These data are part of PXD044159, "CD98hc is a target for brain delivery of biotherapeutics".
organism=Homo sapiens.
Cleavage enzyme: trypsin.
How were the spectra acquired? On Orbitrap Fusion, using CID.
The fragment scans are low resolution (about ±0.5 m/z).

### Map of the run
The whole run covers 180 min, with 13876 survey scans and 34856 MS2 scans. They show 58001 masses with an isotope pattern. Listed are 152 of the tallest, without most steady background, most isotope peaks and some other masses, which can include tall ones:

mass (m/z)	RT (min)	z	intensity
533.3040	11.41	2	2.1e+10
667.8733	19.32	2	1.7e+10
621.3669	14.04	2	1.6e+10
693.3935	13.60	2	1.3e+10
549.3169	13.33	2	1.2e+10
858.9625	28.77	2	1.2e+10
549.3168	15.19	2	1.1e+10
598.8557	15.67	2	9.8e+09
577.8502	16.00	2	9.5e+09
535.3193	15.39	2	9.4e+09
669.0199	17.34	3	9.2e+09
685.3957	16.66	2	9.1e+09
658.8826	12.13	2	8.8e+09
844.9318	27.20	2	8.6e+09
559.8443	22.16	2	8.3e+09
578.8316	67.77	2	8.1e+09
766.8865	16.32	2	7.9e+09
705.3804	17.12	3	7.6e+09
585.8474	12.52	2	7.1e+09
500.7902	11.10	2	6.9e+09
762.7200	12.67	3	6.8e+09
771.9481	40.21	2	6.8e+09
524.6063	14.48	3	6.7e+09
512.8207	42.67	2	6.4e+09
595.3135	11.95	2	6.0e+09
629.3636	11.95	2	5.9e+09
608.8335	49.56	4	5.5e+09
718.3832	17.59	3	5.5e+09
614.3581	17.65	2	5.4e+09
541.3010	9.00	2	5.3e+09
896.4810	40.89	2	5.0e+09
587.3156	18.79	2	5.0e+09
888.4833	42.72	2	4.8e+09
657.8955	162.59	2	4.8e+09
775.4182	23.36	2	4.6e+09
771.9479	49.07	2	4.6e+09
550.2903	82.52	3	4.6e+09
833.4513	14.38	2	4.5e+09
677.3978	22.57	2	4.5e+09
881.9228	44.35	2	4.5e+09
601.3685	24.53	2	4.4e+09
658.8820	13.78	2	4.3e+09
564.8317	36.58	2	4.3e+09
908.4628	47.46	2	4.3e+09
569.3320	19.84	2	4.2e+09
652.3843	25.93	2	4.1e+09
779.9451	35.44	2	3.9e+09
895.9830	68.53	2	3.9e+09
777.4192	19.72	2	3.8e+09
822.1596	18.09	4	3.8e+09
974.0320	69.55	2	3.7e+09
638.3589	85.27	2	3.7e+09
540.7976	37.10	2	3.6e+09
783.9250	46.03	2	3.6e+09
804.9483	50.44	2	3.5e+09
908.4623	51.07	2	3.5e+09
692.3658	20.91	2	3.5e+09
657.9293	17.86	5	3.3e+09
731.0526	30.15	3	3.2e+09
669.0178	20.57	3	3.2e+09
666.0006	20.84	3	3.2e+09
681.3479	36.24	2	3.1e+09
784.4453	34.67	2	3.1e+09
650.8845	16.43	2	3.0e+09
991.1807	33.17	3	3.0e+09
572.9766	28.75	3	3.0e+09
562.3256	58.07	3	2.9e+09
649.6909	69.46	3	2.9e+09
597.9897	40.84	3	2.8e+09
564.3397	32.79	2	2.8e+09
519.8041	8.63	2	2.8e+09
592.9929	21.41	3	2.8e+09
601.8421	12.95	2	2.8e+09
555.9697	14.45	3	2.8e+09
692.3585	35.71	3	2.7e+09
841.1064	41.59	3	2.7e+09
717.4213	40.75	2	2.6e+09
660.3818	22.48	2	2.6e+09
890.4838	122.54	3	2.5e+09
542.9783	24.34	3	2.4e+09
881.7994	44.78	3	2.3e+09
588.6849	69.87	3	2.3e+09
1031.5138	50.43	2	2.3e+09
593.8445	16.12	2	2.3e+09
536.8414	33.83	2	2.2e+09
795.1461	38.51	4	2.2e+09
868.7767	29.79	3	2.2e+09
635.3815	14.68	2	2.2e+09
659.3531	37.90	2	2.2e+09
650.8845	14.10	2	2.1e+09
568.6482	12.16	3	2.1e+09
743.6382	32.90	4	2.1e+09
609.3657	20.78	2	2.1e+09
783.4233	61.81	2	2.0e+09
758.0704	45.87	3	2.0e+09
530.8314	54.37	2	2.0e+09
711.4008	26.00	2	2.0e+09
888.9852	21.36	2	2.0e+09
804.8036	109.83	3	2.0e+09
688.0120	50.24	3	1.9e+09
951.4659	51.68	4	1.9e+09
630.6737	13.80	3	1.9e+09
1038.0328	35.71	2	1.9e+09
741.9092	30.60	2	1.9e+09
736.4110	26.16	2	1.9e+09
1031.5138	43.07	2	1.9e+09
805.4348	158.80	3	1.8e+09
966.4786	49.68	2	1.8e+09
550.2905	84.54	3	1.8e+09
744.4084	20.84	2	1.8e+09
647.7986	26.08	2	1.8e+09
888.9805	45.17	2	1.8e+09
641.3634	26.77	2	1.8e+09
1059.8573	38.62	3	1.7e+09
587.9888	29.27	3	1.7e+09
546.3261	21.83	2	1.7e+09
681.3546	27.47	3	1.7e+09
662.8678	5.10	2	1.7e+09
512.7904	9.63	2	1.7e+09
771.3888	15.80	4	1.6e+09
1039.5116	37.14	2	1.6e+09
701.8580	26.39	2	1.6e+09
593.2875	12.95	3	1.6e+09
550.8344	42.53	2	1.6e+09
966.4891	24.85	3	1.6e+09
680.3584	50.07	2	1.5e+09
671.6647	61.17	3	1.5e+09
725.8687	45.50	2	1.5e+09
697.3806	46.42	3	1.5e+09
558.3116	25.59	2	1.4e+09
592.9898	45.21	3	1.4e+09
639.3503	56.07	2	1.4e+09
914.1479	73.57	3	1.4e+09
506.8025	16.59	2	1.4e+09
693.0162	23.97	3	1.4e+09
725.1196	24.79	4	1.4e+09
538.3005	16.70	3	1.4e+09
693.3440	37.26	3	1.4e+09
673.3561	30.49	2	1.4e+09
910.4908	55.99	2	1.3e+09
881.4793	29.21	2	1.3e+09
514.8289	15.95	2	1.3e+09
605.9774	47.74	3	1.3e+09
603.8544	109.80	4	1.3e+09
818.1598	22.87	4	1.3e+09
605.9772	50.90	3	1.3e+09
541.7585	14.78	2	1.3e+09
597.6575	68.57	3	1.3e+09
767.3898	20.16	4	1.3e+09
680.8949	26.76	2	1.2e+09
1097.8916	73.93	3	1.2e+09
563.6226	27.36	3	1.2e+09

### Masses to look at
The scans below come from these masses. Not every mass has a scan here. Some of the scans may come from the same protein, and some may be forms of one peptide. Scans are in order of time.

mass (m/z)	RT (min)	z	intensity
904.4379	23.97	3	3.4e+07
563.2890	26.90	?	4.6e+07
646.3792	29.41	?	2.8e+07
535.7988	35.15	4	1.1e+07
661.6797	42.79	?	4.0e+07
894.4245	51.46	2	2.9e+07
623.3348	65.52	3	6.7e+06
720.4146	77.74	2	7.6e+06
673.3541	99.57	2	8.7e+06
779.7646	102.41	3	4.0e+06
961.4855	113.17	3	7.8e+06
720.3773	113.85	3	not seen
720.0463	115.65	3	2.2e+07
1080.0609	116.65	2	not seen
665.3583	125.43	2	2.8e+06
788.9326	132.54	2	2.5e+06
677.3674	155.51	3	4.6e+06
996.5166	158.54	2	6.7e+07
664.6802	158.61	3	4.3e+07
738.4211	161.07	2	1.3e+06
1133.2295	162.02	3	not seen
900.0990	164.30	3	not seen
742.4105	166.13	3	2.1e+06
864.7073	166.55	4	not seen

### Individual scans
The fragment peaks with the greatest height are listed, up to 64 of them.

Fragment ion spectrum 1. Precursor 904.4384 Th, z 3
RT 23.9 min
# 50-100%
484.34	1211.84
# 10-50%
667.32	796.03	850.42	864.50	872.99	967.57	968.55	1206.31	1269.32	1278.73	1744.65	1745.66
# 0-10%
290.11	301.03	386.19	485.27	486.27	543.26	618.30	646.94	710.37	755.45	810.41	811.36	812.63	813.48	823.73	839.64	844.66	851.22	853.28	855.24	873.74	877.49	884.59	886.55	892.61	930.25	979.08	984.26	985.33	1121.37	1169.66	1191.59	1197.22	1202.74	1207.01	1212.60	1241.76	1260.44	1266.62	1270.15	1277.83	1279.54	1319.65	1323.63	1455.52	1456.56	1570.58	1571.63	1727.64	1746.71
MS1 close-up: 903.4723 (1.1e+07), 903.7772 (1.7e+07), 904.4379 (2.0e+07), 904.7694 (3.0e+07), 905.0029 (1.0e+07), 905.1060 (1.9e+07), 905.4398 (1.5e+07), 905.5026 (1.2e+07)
Assignments:
- 290.11: y2 +DR
- 853.28: y8
- 984.26: y9 +M
- 1121.37: y10 +H
- 710.37: y14^2
- 1744.65: y19
- 872.99: y19^2
- 979.08: y21^2 +PD
- 1206.31: y23^2 +PK[+229.1629]
- 301.03: b1 +[+229.1629]-A
- 755.45: b3 +PK[+229.1629]
- 967.57: b5 +PD
- 484.34: b5^2
- 618.30: b9^2
- 864.50: b15^2
- 1211.84: b22^2
- 1269.32: b23^2 +D
- 1727.64: y19-17
- 796.03: b14^2 or y17^2
- 930.25: y20^2 or b16^2
- 968.55: b5+i
- 985.33: y9+i
- 1745.66: y19+i
Leading candidate: [+229.1629]-APK[+229.1629]PDGPGGGPGGSHMGGNYGDDR
Reliability: 0.99
Protein: RNA-binding protein FUS (FUS, P35637)

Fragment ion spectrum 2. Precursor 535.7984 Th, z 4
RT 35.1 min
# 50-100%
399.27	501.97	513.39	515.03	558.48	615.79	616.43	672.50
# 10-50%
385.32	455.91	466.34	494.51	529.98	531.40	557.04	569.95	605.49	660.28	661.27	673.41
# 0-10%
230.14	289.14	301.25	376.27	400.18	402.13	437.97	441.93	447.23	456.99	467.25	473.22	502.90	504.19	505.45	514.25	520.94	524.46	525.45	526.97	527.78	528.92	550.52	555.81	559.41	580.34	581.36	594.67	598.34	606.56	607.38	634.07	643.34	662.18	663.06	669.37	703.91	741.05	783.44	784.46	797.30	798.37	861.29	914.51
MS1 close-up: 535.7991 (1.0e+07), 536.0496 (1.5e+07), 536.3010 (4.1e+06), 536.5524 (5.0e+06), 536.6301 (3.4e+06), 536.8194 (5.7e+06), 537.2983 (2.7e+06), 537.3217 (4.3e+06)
Assignments:
- 376.27: y1 +K[+229.1629]
- 473.22: y2 +P
- 466.34: y7^2
- 501.97: y8^2 +A
- 558.48: y9^2 +L
- 615.79: y10^2 +D
- 672.50: y11^2 +L
- 741.05: y12^2 +H
- 494.51: y12^3
- 660.28: b4
- 797.30: b5 +H
- 399.27: b5^2
- 455.91: b6^2 +L
- 513.39: b7^2 +D
- 569.95: b8^2 +L
- 605.49: b9^2 +A
- 669.37: b11^2 +GA
- 914.51: y7-17
- 661.27: b4+i
- 798.37: b5+i
Leading candidate: [+229.1629]-ETAEHLDLAGASSRPK[+229.1629]
Reliability: 0.99
Protein: Liprin-beta-1 (PPFIBP1, Q86W92)

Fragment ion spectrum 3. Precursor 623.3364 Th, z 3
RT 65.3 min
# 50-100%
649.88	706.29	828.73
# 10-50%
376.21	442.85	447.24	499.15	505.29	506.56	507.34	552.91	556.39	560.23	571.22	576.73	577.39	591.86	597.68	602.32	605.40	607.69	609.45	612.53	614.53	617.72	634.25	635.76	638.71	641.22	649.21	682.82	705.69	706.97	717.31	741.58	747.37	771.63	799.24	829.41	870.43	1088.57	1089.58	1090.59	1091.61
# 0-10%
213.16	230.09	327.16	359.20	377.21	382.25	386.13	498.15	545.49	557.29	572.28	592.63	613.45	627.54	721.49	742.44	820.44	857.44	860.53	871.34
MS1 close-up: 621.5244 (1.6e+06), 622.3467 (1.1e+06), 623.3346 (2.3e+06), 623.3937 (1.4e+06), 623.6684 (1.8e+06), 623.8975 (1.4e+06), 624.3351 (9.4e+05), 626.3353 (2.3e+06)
Assignments:
- 376.21: y1 +K[+229.1629]
- 641.22: y3 +QH
- 442.85: y5^2 +EN
- 556.39: y7^2 +VQ
- 591.86: y8^2 +A
- 649.21: y9^2 +D
- 706.29: y10^2 +L
- 771.63: y11^2 +M
- 828.73: y12^2 +N
- 552.91: y12^3
- 213.16: b2 +LV
- 327.16: b3 +N
- 571.22: b5 +ML
- 614.53: b11^2
- 359.20: y1-17
- 605.40: b11-18^2
- 617.72: p-18^3
- 377.21: y1+i
Leading candidate: LVNMLDAVQENQHK[+229.1629]
Reliability: 0.99
Protein: Caveolae-associated protein 2 (CAVIN2, O95810)

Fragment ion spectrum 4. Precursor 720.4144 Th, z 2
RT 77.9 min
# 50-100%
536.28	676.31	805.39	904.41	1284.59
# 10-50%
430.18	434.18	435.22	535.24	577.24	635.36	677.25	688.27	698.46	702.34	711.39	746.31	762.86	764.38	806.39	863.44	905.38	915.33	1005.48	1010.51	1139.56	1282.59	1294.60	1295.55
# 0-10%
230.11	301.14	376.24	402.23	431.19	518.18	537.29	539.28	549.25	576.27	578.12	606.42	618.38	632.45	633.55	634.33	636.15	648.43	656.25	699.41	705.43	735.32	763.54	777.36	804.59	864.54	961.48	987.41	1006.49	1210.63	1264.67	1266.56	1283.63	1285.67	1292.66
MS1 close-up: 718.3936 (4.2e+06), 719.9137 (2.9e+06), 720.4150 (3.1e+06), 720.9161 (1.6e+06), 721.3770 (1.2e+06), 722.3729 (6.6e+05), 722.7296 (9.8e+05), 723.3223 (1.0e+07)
Assignments:
- 376.24: y1 +K[+229.1629]
- 576.27: y3 +SL
- 1139.56: y8
- 301.14: b1 +[+229.1629]-A
- 535.24: b3 +FS
- 430.18: b2-18
- 777.36: b5 or y5
- 711.39: p-18^2
- 431.19: b2-18+i
Leading candidate: [+229.1629]-AFSQNSSLK[+229.1629]
Reliability: 0.60
Next best: [+229.1629]-RYSVAEEK[+229.1629] [0.05]; none of these [0.35]
Protein: Zinc finger protein 16 (ZNF16, P17020), if the peptide is right

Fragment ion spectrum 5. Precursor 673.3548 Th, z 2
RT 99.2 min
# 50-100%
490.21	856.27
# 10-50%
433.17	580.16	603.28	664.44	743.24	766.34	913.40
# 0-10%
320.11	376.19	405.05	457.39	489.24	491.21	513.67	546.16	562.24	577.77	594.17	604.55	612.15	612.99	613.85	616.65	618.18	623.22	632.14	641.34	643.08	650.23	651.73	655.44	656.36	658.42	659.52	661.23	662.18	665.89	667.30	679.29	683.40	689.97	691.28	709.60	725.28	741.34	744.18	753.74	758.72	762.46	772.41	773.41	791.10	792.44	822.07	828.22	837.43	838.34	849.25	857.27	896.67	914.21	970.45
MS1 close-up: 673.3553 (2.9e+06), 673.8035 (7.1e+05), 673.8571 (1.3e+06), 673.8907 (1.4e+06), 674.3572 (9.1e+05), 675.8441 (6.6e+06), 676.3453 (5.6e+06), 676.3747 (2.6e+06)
Assignments:
- 376.19: y1 +K[+229.1629]
- 490.21: y3 +GG
- 603.28: y4 +I
- 766.34: y5 +Y
- 913.40: y6 +M[+15.9949]
- 320.11: b3 +GFD
- 580.16: b5 +LM[+15.9949]
- 743.24: b6 +Y
- 856.27: b7 +I
- 970.45: b9 +GG
- 725.28: b6-18
- 838.34: b7-18
- 433.17: y2 or b4
- 664.44: p-18^2
- 491.21: y3+i
- 744.18: b6+i
- 857.27: b7+i
- 914.21: y6+i
Leading candidate: GFDLM[+15.9949]YIGGK[+229.1629]
Reliability: 0.99
Protein: Nephronectin (NPNT, Q6UXI9)

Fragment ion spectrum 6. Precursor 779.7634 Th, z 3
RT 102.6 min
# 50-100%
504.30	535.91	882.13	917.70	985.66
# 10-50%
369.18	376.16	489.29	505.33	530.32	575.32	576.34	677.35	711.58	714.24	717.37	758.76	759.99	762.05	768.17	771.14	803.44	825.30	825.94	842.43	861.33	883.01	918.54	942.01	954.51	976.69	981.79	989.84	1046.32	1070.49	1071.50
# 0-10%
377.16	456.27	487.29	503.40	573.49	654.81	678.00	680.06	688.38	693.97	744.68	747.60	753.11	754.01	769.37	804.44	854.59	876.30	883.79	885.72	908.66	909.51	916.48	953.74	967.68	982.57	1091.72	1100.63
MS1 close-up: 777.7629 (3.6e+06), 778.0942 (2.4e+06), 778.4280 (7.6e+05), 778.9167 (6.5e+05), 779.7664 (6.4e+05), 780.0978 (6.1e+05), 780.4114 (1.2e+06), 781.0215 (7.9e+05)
Assignments:
- 376.16: y1 +K[+229.1629]
- 504.30: y2 +Q
- 575.32: y3 +A
- 688.38: y4 +L
- 803.44: y5 +D
- 916.48: y6 +L
- 854.59: y13^2
- 954.51: y16^2 +AAG
- 989.84: y17^2 +A
- 1046.32: y18^2 +L
- 573.49: b6
- 654.81: b13^2
- 711.58: b14^2 +L
- 768.17: b15^2 +L
- 825.30: b16^2 +D
- 882.13: b17^2 +L
- 917.70: b18^2 +A
- 981.79: b19^2 +Q
- 487.29: y2-17
- 908.66: b18-18^2
- 377.16: y1+i
- 505.33: y2+i
- 576.34: y3+i
Leading candidate: M[+15.9949]VLAAAGGVEHQQLLDLAQK[+229.1629]
Reliability: 0.99
Protein: Cytochrome b-c1 complex subunit 1, mitochondrial (UQCRC1, P31930)

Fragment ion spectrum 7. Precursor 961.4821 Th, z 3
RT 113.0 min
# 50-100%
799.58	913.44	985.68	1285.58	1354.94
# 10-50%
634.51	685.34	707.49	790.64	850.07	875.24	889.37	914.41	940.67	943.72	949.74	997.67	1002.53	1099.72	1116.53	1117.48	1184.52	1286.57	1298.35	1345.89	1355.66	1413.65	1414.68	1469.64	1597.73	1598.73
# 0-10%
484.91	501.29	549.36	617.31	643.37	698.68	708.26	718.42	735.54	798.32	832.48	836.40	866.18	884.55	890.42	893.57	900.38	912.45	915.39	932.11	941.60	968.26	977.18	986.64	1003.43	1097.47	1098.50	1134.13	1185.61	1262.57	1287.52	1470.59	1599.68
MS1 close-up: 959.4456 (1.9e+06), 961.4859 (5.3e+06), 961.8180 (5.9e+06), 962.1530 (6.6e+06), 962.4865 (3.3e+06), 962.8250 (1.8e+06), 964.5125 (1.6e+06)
Assignments:
- 617.31: y5
- 718.42: y6 +T
- 832.48: y7 +N
- 889.37: y8 +G
- 1002.53: y9 +L
- 1116.53: y10 +N
- 1413.65: y13 +PSL
- 707.49: y13^2
- 1597.73: y15 +PS
- 799.58: y15^2
- 850.07: y16^2 +T
- 893.57: y17^2 +S
- 985.68: y19^2 +PS
- 1099.72: y21^2 +PM
- 501.29: b3 +[+229.1629]-PSS
- 685.34: b5 +PS
- 913.44: b7 +PM
- 1097.47: b9 +PS
- 1184.52: b10 +S
- 1285.58: b11 +T
- 1469.64: b13 +PS
- 735.54: b13^2
- 997.67: b18^2
- 1262.57: b23^2
- 1298.35: b24^2 +A
- 1354.94: b25^2 +I
- 932.11: b17-18^2
- 1345.89: b25-18^2
- 890.42: y8+i
- 914.41: b7+i
- 1003.43: y9+i
- 1117.48: y10+i
- 1185.61: b10+i
- 1286.57: b11+i
- 1414.68: y13+i
- 1470.59: b13+i
- 1598.73: y15+i
Leading candidate: [+229.1629]-PSSPSPMPSSTPSPSLNLGNTEEAIR
Reliability: 0.99
Protein: Caveolae-associated protein 2 (CAVIN2, O95810)

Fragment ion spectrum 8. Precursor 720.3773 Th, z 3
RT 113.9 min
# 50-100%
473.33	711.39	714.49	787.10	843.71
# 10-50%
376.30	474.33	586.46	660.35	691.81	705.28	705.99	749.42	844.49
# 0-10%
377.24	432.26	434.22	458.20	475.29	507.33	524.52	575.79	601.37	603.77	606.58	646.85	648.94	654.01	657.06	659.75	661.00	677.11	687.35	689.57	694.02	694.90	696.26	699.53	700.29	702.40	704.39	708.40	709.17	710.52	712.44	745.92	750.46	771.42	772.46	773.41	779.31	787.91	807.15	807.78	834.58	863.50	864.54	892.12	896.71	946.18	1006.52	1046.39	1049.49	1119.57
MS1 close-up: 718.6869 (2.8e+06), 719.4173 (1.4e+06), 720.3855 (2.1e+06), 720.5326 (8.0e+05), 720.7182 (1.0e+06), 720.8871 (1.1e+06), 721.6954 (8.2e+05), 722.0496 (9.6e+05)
Assignments:
- 376.30: y1 +K[+229.1629]
- 473.33: y2 +P
- 586.46: y3 +I
- 749.42: y4 +Y
- 1049.49: b8
- 705.28: b11^2 +TC[+57.0215]V
- 787.10: b12^2 +Y
- 843.71: b13^2 +I
- 714.49: p-18^3
- 474.33: y2+i
- 750.46: y4+i
Leading candidate: [+229.1629]-EGYQGDGLTC[+57.0215]VYIPK[+229.1629] with an M+1 precursor
Reliability: 0.55
Next best: [+229.1629]-EGYQ[+0.9840]GDGLTC[+57.0215]VYIPK[+229.1629] [0.10]; none of these [0.35]
Protein: Nephronectin (NPNT, Q6UXI9), if the peptide is right

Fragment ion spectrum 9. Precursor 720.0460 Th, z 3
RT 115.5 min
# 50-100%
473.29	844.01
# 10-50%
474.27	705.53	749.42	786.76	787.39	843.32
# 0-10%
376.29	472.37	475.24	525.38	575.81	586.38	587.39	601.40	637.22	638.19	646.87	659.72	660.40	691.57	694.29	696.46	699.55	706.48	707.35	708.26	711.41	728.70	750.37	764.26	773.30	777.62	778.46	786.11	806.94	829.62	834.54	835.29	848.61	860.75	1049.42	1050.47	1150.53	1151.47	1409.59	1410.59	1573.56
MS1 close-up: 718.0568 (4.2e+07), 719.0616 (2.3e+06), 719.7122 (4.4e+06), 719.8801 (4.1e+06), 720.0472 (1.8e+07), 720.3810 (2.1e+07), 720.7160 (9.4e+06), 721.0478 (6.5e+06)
Assignments:
- 473.29: y2 +PK[+229.1629]
- 586.38: y3 +I
- 749.42: y4 +Y
- 707.35: b4
- 1049.42: b8
- 1150.53: b9 +T
- 575.81: b9^2
- 1409.59: b11 +C[+57.0215]V
- 705.53: b11^2
- 786.76: b12^2 +Y
- 843.32: b13^2 +I
- 646.87: b10-18^2
- 834.54: b13-18^2
- 474.27: y2+i
- 587.39: y3+i
- 750.37: y4+i
- 1050.47: b8+i
Leading candidate: [+229.1629]-EGYQGDGLTC[+57.0215]VYIPK[+229.1629]
Reliability: 0.99
Protein: Nephronectin (NPNT, Q6UXI9)

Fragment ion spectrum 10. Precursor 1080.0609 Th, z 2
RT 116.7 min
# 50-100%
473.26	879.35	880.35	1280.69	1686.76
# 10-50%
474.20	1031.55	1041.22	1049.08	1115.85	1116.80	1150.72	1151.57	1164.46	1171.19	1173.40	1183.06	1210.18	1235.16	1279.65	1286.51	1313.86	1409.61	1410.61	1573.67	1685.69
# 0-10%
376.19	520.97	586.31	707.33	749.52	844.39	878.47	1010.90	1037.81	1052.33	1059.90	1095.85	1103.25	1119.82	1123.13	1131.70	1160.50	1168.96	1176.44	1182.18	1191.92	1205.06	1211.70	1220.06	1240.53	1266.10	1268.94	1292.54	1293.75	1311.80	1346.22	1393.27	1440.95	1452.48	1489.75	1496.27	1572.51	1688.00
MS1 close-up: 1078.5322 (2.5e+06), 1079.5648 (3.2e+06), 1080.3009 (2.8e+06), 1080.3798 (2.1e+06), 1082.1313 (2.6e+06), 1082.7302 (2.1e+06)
Assignments:
- 376.19: y1 +K[+229.1629]
- 473.26: y2 +P
- 586.31: y3 +I
- 749.52: y4 +Y
- 1279.65: y9
- 707.33: b4
- 879.35: b6 +GD
- 1409.61: b11
- 1572.51: b12 +Y
- 1685.69: b13 +I
- 1031.55: b8-18
- 1292.54: b10-18
- 474.20: y2+i
- 880.35: b6+i
Leading candidate: [+229.1629]-EGYQGDGLTC[+57.0215]VYIPK[+229.1629] with an M+1 precursor
Reliability: 0.25
Next best: none of these [0.75]
Protein: Nephronectin (NPNT, Q6UXI9), if the peptide is right

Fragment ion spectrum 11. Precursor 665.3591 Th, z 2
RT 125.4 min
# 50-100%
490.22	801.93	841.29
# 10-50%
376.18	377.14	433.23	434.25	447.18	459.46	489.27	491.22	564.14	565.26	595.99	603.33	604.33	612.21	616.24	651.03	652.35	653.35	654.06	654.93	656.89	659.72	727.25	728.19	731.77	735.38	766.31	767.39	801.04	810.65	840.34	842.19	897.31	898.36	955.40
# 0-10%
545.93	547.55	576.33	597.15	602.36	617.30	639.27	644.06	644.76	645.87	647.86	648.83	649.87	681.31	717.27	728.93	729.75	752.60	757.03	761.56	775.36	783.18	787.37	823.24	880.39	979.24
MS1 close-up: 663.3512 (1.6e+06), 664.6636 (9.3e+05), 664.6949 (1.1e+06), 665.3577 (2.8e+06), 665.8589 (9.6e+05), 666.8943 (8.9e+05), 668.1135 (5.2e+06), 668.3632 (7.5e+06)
Against scan 5, the neutral mass is about 15.99 Da lighter. Recurring here: that scan's y1, y3, y4 and y5. Shifted by that mass: scan 5's b5 to 564.14, b6 to 727.25, b7 to 840.34.
Assignments:
- 376.18: y1 +K[+229.1629]
- 433.23: y2 +G
- 490.22: y3 +G
- 603.33: y4 +I
- 766.31: y5 +Y
- 564.14: b5
- 727.25: b6 +Y
- 840.34: b7 +I
- 897.31: b8 +G
- 880.39: y6-17
- 377.14: y1+i
- 767.39: y5+i
Leading candidate: GFDLMYIGGK[+229.1629]
Reliability: 0.99
Protein: Nephronectin (NPNT, Q6UXI9)

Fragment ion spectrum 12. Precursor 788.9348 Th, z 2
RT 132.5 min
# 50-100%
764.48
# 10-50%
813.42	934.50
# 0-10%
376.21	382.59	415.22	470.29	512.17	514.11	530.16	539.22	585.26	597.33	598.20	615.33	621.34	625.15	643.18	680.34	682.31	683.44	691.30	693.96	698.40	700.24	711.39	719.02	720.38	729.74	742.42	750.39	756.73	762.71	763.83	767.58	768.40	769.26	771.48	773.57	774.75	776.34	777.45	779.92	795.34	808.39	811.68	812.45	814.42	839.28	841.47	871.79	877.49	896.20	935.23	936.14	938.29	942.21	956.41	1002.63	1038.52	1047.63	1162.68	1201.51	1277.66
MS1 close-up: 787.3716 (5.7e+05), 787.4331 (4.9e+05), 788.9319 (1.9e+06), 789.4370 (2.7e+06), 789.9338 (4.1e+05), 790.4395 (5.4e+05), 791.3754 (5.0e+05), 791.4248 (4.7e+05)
Assignments:
- 376.21: y1 +K[+229.1629]
- 539.22: y2 +Y
- 764.48: y4 +PQ
- 877.49: y5 +L
- 934.50: y6 +G
- 1047.63: y7 +I
- 1277.66: y9 +DD
- 415.22: b3 +WLD
- 530.16: b4 +D
- 643.18: b5 +I
- 700.24: b6 +G
- 813.42: b7 +L
- 1038.52: b9 +PQ
- 1201.51: b10 +Y
- 625.15: b5-18
- 682.31: b6-18
- 795.34: b7-18
- 615.33: a5
- 779.92: p-18^2
- 683.44: b6-18+i
- 814.42: b7+i
Leading candidate: WLDDIGLPQYK[+229.1629]
Reliability: 0.99
Protein: Liprin-beta-1 (PPFIBP1, Q86W92) (or a close relative)

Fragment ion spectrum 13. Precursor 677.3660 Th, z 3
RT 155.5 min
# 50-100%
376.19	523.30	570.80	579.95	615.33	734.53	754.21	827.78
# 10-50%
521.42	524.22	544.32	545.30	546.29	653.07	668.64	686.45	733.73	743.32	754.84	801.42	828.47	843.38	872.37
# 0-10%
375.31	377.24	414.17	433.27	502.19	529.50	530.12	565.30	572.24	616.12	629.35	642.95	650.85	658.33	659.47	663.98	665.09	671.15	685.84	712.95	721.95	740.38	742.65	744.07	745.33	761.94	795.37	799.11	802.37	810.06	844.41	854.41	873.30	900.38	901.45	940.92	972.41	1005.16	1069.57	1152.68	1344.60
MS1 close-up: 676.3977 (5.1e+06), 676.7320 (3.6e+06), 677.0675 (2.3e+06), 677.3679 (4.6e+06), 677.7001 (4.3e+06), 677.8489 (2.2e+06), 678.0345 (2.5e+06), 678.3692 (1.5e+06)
Assignments:
- 376.19: y1 +K[+229.1629]
- 523.30: y2 +F
- 686.45: y3 +Y
- 801.42: y4 +D
- 650.85: y9^2
- 629.35: b4
- 843.38: b6 +TI
- 972.41: b7 +E
- 579.95: b9^2 +SV
- 615.33: b10^2 +A
- 1344.60: b11 +D
- 754.21: b12^2 +Y
- 827.78: b13^2 +F
- 854.41: y5-18
- 799.11: y12-18^2
- 570.80: b9-18^2
- 663.98: b11-18^2
- 745.33: b12-18^2
- 502.19: a3
- 521.42: b8-18^2 or y7-17^2
- 872.37: y5 or y13^2
- 377.24: y1+i
- 524.22: y2+i
- 802.37: y4+i
- 844.41: b6+i
Leading candidate: [+229.1629]-GENVTIESVADYFK[+229.1629]
Reliability: 0.99
Protein: RNA-binding protein FUS (FUS, P35637)

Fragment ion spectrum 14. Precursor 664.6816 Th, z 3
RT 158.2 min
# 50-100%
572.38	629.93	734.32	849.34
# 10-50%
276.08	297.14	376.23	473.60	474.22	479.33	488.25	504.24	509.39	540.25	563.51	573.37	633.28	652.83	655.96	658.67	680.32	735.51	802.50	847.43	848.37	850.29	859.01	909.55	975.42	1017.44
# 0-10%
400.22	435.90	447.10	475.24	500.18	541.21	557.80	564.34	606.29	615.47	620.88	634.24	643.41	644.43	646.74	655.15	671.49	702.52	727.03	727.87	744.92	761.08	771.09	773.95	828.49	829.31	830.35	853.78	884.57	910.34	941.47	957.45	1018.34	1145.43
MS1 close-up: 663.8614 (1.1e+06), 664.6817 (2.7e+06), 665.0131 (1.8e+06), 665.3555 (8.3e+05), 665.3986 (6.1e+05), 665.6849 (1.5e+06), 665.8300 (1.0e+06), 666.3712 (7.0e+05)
Assignments:
- 276.08: y2 +TR
- 504.24: y4 +DI
- 633.28: y5 +E
- 847.43: y7 +LT
- 975.42: y8 +Q
- 488.25: y8^2
- 572.38: y10^2 +PA
- 727.03: y13^2 +PPD
- 540.25: b2 +[+229.1629]-FY
- 849.34: b5 +PPD
- 1017.44: b7 +PA
- 509.39: b7^2
- 1145.43: b8 +Q
- 680.32: b10^2 +LT
- 744.92: b11^2 +E
- 802.50: b12^2 +D
- 859.01: b13^2 +I
- 909.55: b14^2 +T
- 957.45: y8-18
- 479.33: y8-18^2
- 500.18: b7-18^2
- 671.49: b10-18^2
- 629.93: y11^2 or b9^2
- 734.32: y6 or b4
- 658.67: p-18^3
- 541.21: b2+i
- 634.24: y5+i
- 848.37: y7+i
- 850.29: b5+i
- 1018.34: b7+i
Leading candidate: [+229.1629]-FYPPDPAQLTEDITR
Reliability: 0.99
Protein: Band 4.1-like protein 1 (EPB41L1, Q9H4G0) (or a close relative)

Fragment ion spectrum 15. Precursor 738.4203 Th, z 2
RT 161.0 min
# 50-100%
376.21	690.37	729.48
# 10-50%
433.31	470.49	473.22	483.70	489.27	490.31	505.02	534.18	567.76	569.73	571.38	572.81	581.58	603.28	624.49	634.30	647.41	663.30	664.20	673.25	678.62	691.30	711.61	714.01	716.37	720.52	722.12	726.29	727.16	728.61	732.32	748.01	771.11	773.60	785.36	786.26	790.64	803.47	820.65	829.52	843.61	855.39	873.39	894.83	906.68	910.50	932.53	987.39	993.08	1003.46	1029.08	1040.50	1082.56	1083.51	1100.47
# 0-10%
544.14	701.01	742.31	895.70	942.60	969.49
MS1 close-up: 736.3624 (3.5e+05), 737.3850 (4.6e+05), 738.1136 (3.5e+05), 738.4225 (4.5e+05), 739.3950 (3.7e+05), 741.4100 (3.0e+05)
Assignments:
- 376.21: y1 +K[+229.1629]
- 489.27: y2 +L
- 603.28: y3 +N
- 690.37: y4 +S
- 803.47: y5 +I
- 932.53: y6 +E
- 1003.46: y7 +A
- 567.76: y8^2 +M
- 624.49: y9^2 +L
- 473.22: b4
- 544.14: b5 +A
- 673.25: b6 +E
- 786.26: b7 +I
- 873.39: b8 +S
- 987.39: b9 +N
- 1100.47: b10 +L
- 855.39: b8-18
- 969.49: b9-18
- 1082.56: b10-18
- 729.48: p-18^2
- 691.30: y4+i
Leading candidate: LDLMAEISNLK[+229.1629]
Reliability: 0.99
Protein: Liprin-beta-1 (PPFIBP1, Q86W92)

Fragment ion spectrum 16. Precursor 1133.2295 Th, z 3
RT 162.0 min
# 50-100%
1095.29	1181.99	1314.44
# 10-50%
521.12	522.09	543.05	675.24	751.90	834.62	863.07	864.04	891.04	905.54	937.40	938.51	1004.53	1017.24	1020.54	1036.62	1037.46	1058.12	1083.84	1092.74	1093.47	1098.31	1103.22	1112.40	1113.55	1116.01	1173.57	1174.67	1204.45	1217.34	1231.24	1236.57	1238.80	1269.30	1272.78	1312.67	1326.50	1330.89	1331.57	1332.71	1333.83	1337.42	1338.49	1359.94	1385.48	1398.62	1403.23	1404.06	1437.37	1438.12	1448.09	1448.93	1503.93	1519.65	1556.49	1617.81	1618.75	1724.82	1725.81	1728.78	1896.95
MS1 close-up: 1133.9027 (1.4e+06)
Assignments:
- 937.40: y8
- 1036.62: y9 +V
- 1173.57: y10 +H
- 1098.31: y19^2
- 834.62: b6
- 905.54: b7 +A
- 1004.53: b8 +V
- 1332.71: b11 +QAE
- 1181.99: b20^2
- 1231.24: b21^2 +V
- 1398.62: b24^2 +GNY
- 1448.09: b25^2 +V
- 751.90: y13^2 or b13^2
- 891.04: y15^2 or b15^2
- 1617.81: b14 or y14
- 1333.83: b11+i
Leading candidate: [+229.1629]-ALLGSYAVQAELGDYDAEEHVGNYVSELR
Reliability: 0.90
Protein: Band 4.1-like protein 1 (EPB41L1, Q9H4G0)

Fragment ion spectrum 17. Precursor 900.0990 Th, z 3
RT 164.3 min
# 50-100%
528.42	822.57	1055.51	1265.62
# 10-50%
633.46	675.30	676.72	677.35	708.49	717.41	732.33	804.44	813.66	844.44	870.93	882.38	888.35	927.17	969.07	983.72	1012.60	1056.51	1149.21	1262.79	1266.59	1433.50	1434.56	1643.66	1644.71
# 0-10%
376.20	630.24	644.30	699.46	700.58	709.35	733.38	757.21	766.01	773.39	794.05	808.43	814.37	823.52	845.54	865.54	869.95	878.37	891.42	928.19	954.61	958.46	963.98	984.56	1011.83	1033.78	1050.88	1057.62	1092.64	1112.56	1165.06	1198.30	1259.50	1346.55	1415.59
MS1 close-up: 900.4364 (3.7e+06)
Assignments:
- 644.30: y5
- 773.39: y6 +E
- 844.44: y7 +A
- 958.46: y8 +N
- 1055.51: y9 +P
- 528.42: y9^2
- 1265.62: y11 +PI
- 633.46: y11^2
- 676.72: y12^2 +S
- 794.05: y14^2 +FS
- 1112.56: b9
- 1259.50: b10 +F
- 630.24: b10^2
- 1346.55: b11 +S
- 1433.50: b12 +S
- 717.41: b12^2
- 766.01: b13^2 +P
- 1643.66: b14 +I
- 822.57: b14^2
- 870.93: b15^2 +P
- 1092.64: b19^2
- 1149.21: b20^2 +L
- 1262.79: b22^2 +NI
- 1415.59: b12-18
- 708.49: b12-18^2
- 954.61: b17-18^2
- 1056.51: y9+i
- 1266.59: y11+i
- 1434.56: b12+i
Leading candidate: DNHPLQFMEFSSPIPNAEELNIR
Reliability: 0.99
Protein: Disheveled-associated activator of morphogenesis 2 (DAAM2, Q86T65)

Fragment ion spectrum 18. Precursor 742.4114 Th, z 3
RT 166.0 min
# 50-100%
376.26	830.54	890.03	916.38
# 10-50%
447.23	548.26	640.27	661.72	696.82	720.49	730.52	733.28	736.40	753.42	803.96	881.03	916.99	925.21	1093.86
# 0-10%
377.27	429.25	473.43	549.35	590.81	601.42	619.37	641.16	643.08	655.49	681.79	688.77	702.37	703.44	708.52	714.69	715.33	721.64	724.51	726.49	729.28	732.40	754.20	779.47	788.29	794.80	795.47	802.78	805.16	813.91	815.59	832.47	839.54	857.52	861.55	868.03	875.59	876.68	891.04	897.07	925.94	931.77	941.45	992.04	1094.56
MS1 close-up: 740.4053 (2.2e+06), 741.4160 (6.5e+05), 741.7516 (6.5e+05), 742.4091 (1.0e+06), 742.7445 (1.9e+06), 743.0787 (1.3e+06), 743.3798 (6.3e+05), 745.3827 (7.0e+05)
Assignments:
- 376.26: y1 +K[+229.1629]
- 447.23: y2 +A
- 548.26: y3 +T
- 619.37: y4 +A
- 720.49: y5 +T
- 640.27: b9^2
- 696.82: b10^2 +L
- 753.42: b11^2 +L
- 803.96: b12^2 +T
- 839.54: b13^2 +A
- 890.03: b14^2 +T
- 925.94: b15^2 +A
- 429.25: y2-18
- 601.42: y4-18
- 815.59: y6-18
- 794.80: b12-18^2
- 830.54: b13-18^2
- 881.03: b14-18^2
- 916.38: b15-18^2
- 736.40: p-18^3
- 377.27: y1+i
- 549.35: y3+i
- 721.64: y5+i
Leading candidate: [+229.1629]-DAM[+15.9949]ELPDYVLLTATAK[+229.1629]
Reliability: 0.99
Protein: Liprin-beta-1 (PPFIBP1, Q86W92)

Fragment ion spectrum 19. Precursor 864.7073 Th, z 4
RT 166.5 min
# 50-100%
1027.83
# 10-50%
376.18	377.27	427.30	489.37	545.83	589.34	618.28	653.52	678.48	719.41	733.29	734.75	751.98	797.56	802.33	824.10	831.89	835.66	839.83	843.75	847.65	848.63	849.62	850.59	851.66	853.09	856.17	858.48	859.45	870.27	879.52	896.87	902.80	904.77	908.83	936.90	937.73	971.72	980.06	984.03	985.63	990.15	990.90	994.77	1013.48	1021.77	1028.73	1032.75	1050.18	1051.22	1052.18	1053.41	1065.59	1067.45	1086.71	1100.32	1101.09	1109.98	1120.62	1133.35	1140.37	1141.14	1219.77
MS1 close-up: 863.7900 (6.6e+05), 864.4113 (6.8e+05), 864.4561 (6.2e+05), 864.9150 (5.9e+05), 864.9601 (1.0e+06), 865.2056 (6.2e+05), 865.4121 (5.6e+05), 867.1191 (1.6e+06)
Assignments:
- 376.18: y1 +K[+229.1629]
- 489.37: y2 +I
- 618.28: y3 +E
- 733.29: y4 +D
- 653.52: y8^2
- 879.52: y12^2
- 936.90: y13^2 +D
- 994.77: y14^2 +D
- 1051.22: y15^2 +I
- 1086.71: y16^2 +A
- 858.48: b5
- 678.48: b10^2
- 1140.37: b19^2
- 377.27: y1+i
Leading candidate: [+229.1629]-LWSEIPSEIAIDDYDSSGASK[+229.1629]DEIK[+229.1629]
Reliability: 0.99
Protein: Inositol 1,4,5-trisphosphate-gated calcium channel ITPR1 (ITPR1, Q14643)

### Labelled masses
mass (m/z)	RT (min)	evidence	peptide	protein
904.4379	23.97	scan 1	[+229.1629]-APK[+229.1629]PDGPGGGPGGSHMGGNYGDDR	FUS
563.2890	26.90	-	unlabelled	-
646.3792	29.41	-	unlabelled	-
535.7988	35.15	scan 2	[+229.1629]-ETAEHLDLAGASSRPK[+229.1629]	PPFIBP1
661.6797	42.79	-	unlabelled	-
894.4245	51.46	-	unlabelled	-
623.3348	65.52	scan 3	LVNMLDAVQENQHK[+229.1629]	CAVIN2
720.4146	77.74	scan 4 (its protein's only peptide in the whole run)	[+229.1629]-AFSQNSSLK[+229.1629] (uncertain)	ZNF16, if the peptide is right (rests on one peptide)
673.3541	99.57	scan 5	GFDLM[+15.9949]YIGGK[+229.1629]	NPNT
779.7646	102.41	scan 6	M[+15.9949]VLAAAGGVEHQQLLDLAQK[+229.1629]	UQCRC1
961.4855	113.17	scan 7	[+229.1629]-PSSPSPMPSSTPSPSLNLGNTEEAIR	CAVIN2
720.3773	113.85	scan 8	[+229.1629]-EGYQGDGLTC[+57.0215]VYIPK[+229.1629] with an M+1 precursor (uncertain)	NPNT, if the peptide is right
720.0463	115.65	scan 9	[+229.1629]-EGYQGDGLTC[+57.0215]VYIPK[+229.1629]	NPNT
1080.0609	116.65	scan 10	[+229.1629]-EGYQGDGLTC[+57.0215]VYIPK[+229.1629] with an M+1 precursor (only a guess)	NPNT, if the peptide is right
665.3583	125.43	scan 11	GFDLMYIGGK[+229.1629]	NPNT
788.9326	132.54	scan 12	WLDDIGLPQYK[+229.1629]	PPFIBP1 (or a close relative)
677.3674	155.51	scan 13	[+229.1629]-GENVTIESVADYFK[+229.1629]	FUS
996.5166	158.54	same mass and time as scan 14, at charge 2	[+229.1629]-FYPPDPAQLTEDITR	EPB41L1 (or a close relative)
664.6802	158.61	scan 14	[+229.1629]-FYPPDPAQLTEDITR	EPB41L1 (or a close relative)
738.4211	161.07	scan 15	LDLMAEISNLK[+229.1629]	PPFIBP1
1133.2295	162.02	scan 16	[+229.1629]-ALLGSYAVQAELGDYDAEEHVGNYVSELR	EPB41L1
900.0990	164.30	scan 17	DNHPLQFMEFSSPIPNAEELNIR	DAAM2
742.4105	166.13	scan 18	[+229.1629]-DAM[+15.9949]ELPDYVLLTATAK[+229.1629]	PPFIBP1
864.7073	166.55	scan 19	[+229.1629]-LWSEIPSEIAIDDYDSSGASK[+229.1629]DEIK[+229.1629]	ITPR1

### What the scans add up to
- Scans 1 and 13: 2 peptides of RNA-binding protein FUS (FUS, P35637). These scans cover residues 293-306 and 449-472 of its 526 residues.
- Scans 2, 12, 15 and 18: 4 peptides of Liprin-beta-1 (PPFIBP1, Q86W92). These scans cover residues 170-180, 550-565, 727-737 and 884-899 of its 1011 residues. 1 of the peptides could also come from a close relative.
- Scans 3 and 7: 2 peptides of Caveolae-associated protein 2 (CAVIN2, O95810). These scans cover residues 23-48 and 65-78 of its 425 residues.
- Scans 5, 9 and 11: 2 peptides of Nephronectin (NPNT, Q6UXI9). These scans cover residues 200-209 and 244-258 of its 565 residues. Scans 8 and 10 may belong here too.
- Scans 14 and 16: 2 peptides of Band 4.1-like protein 1 (EPB41L1, Q9H4G0). These scans cover residues 175-189 and 213-241 of its 881 residues. 1 of the peptides could also come from a close relative.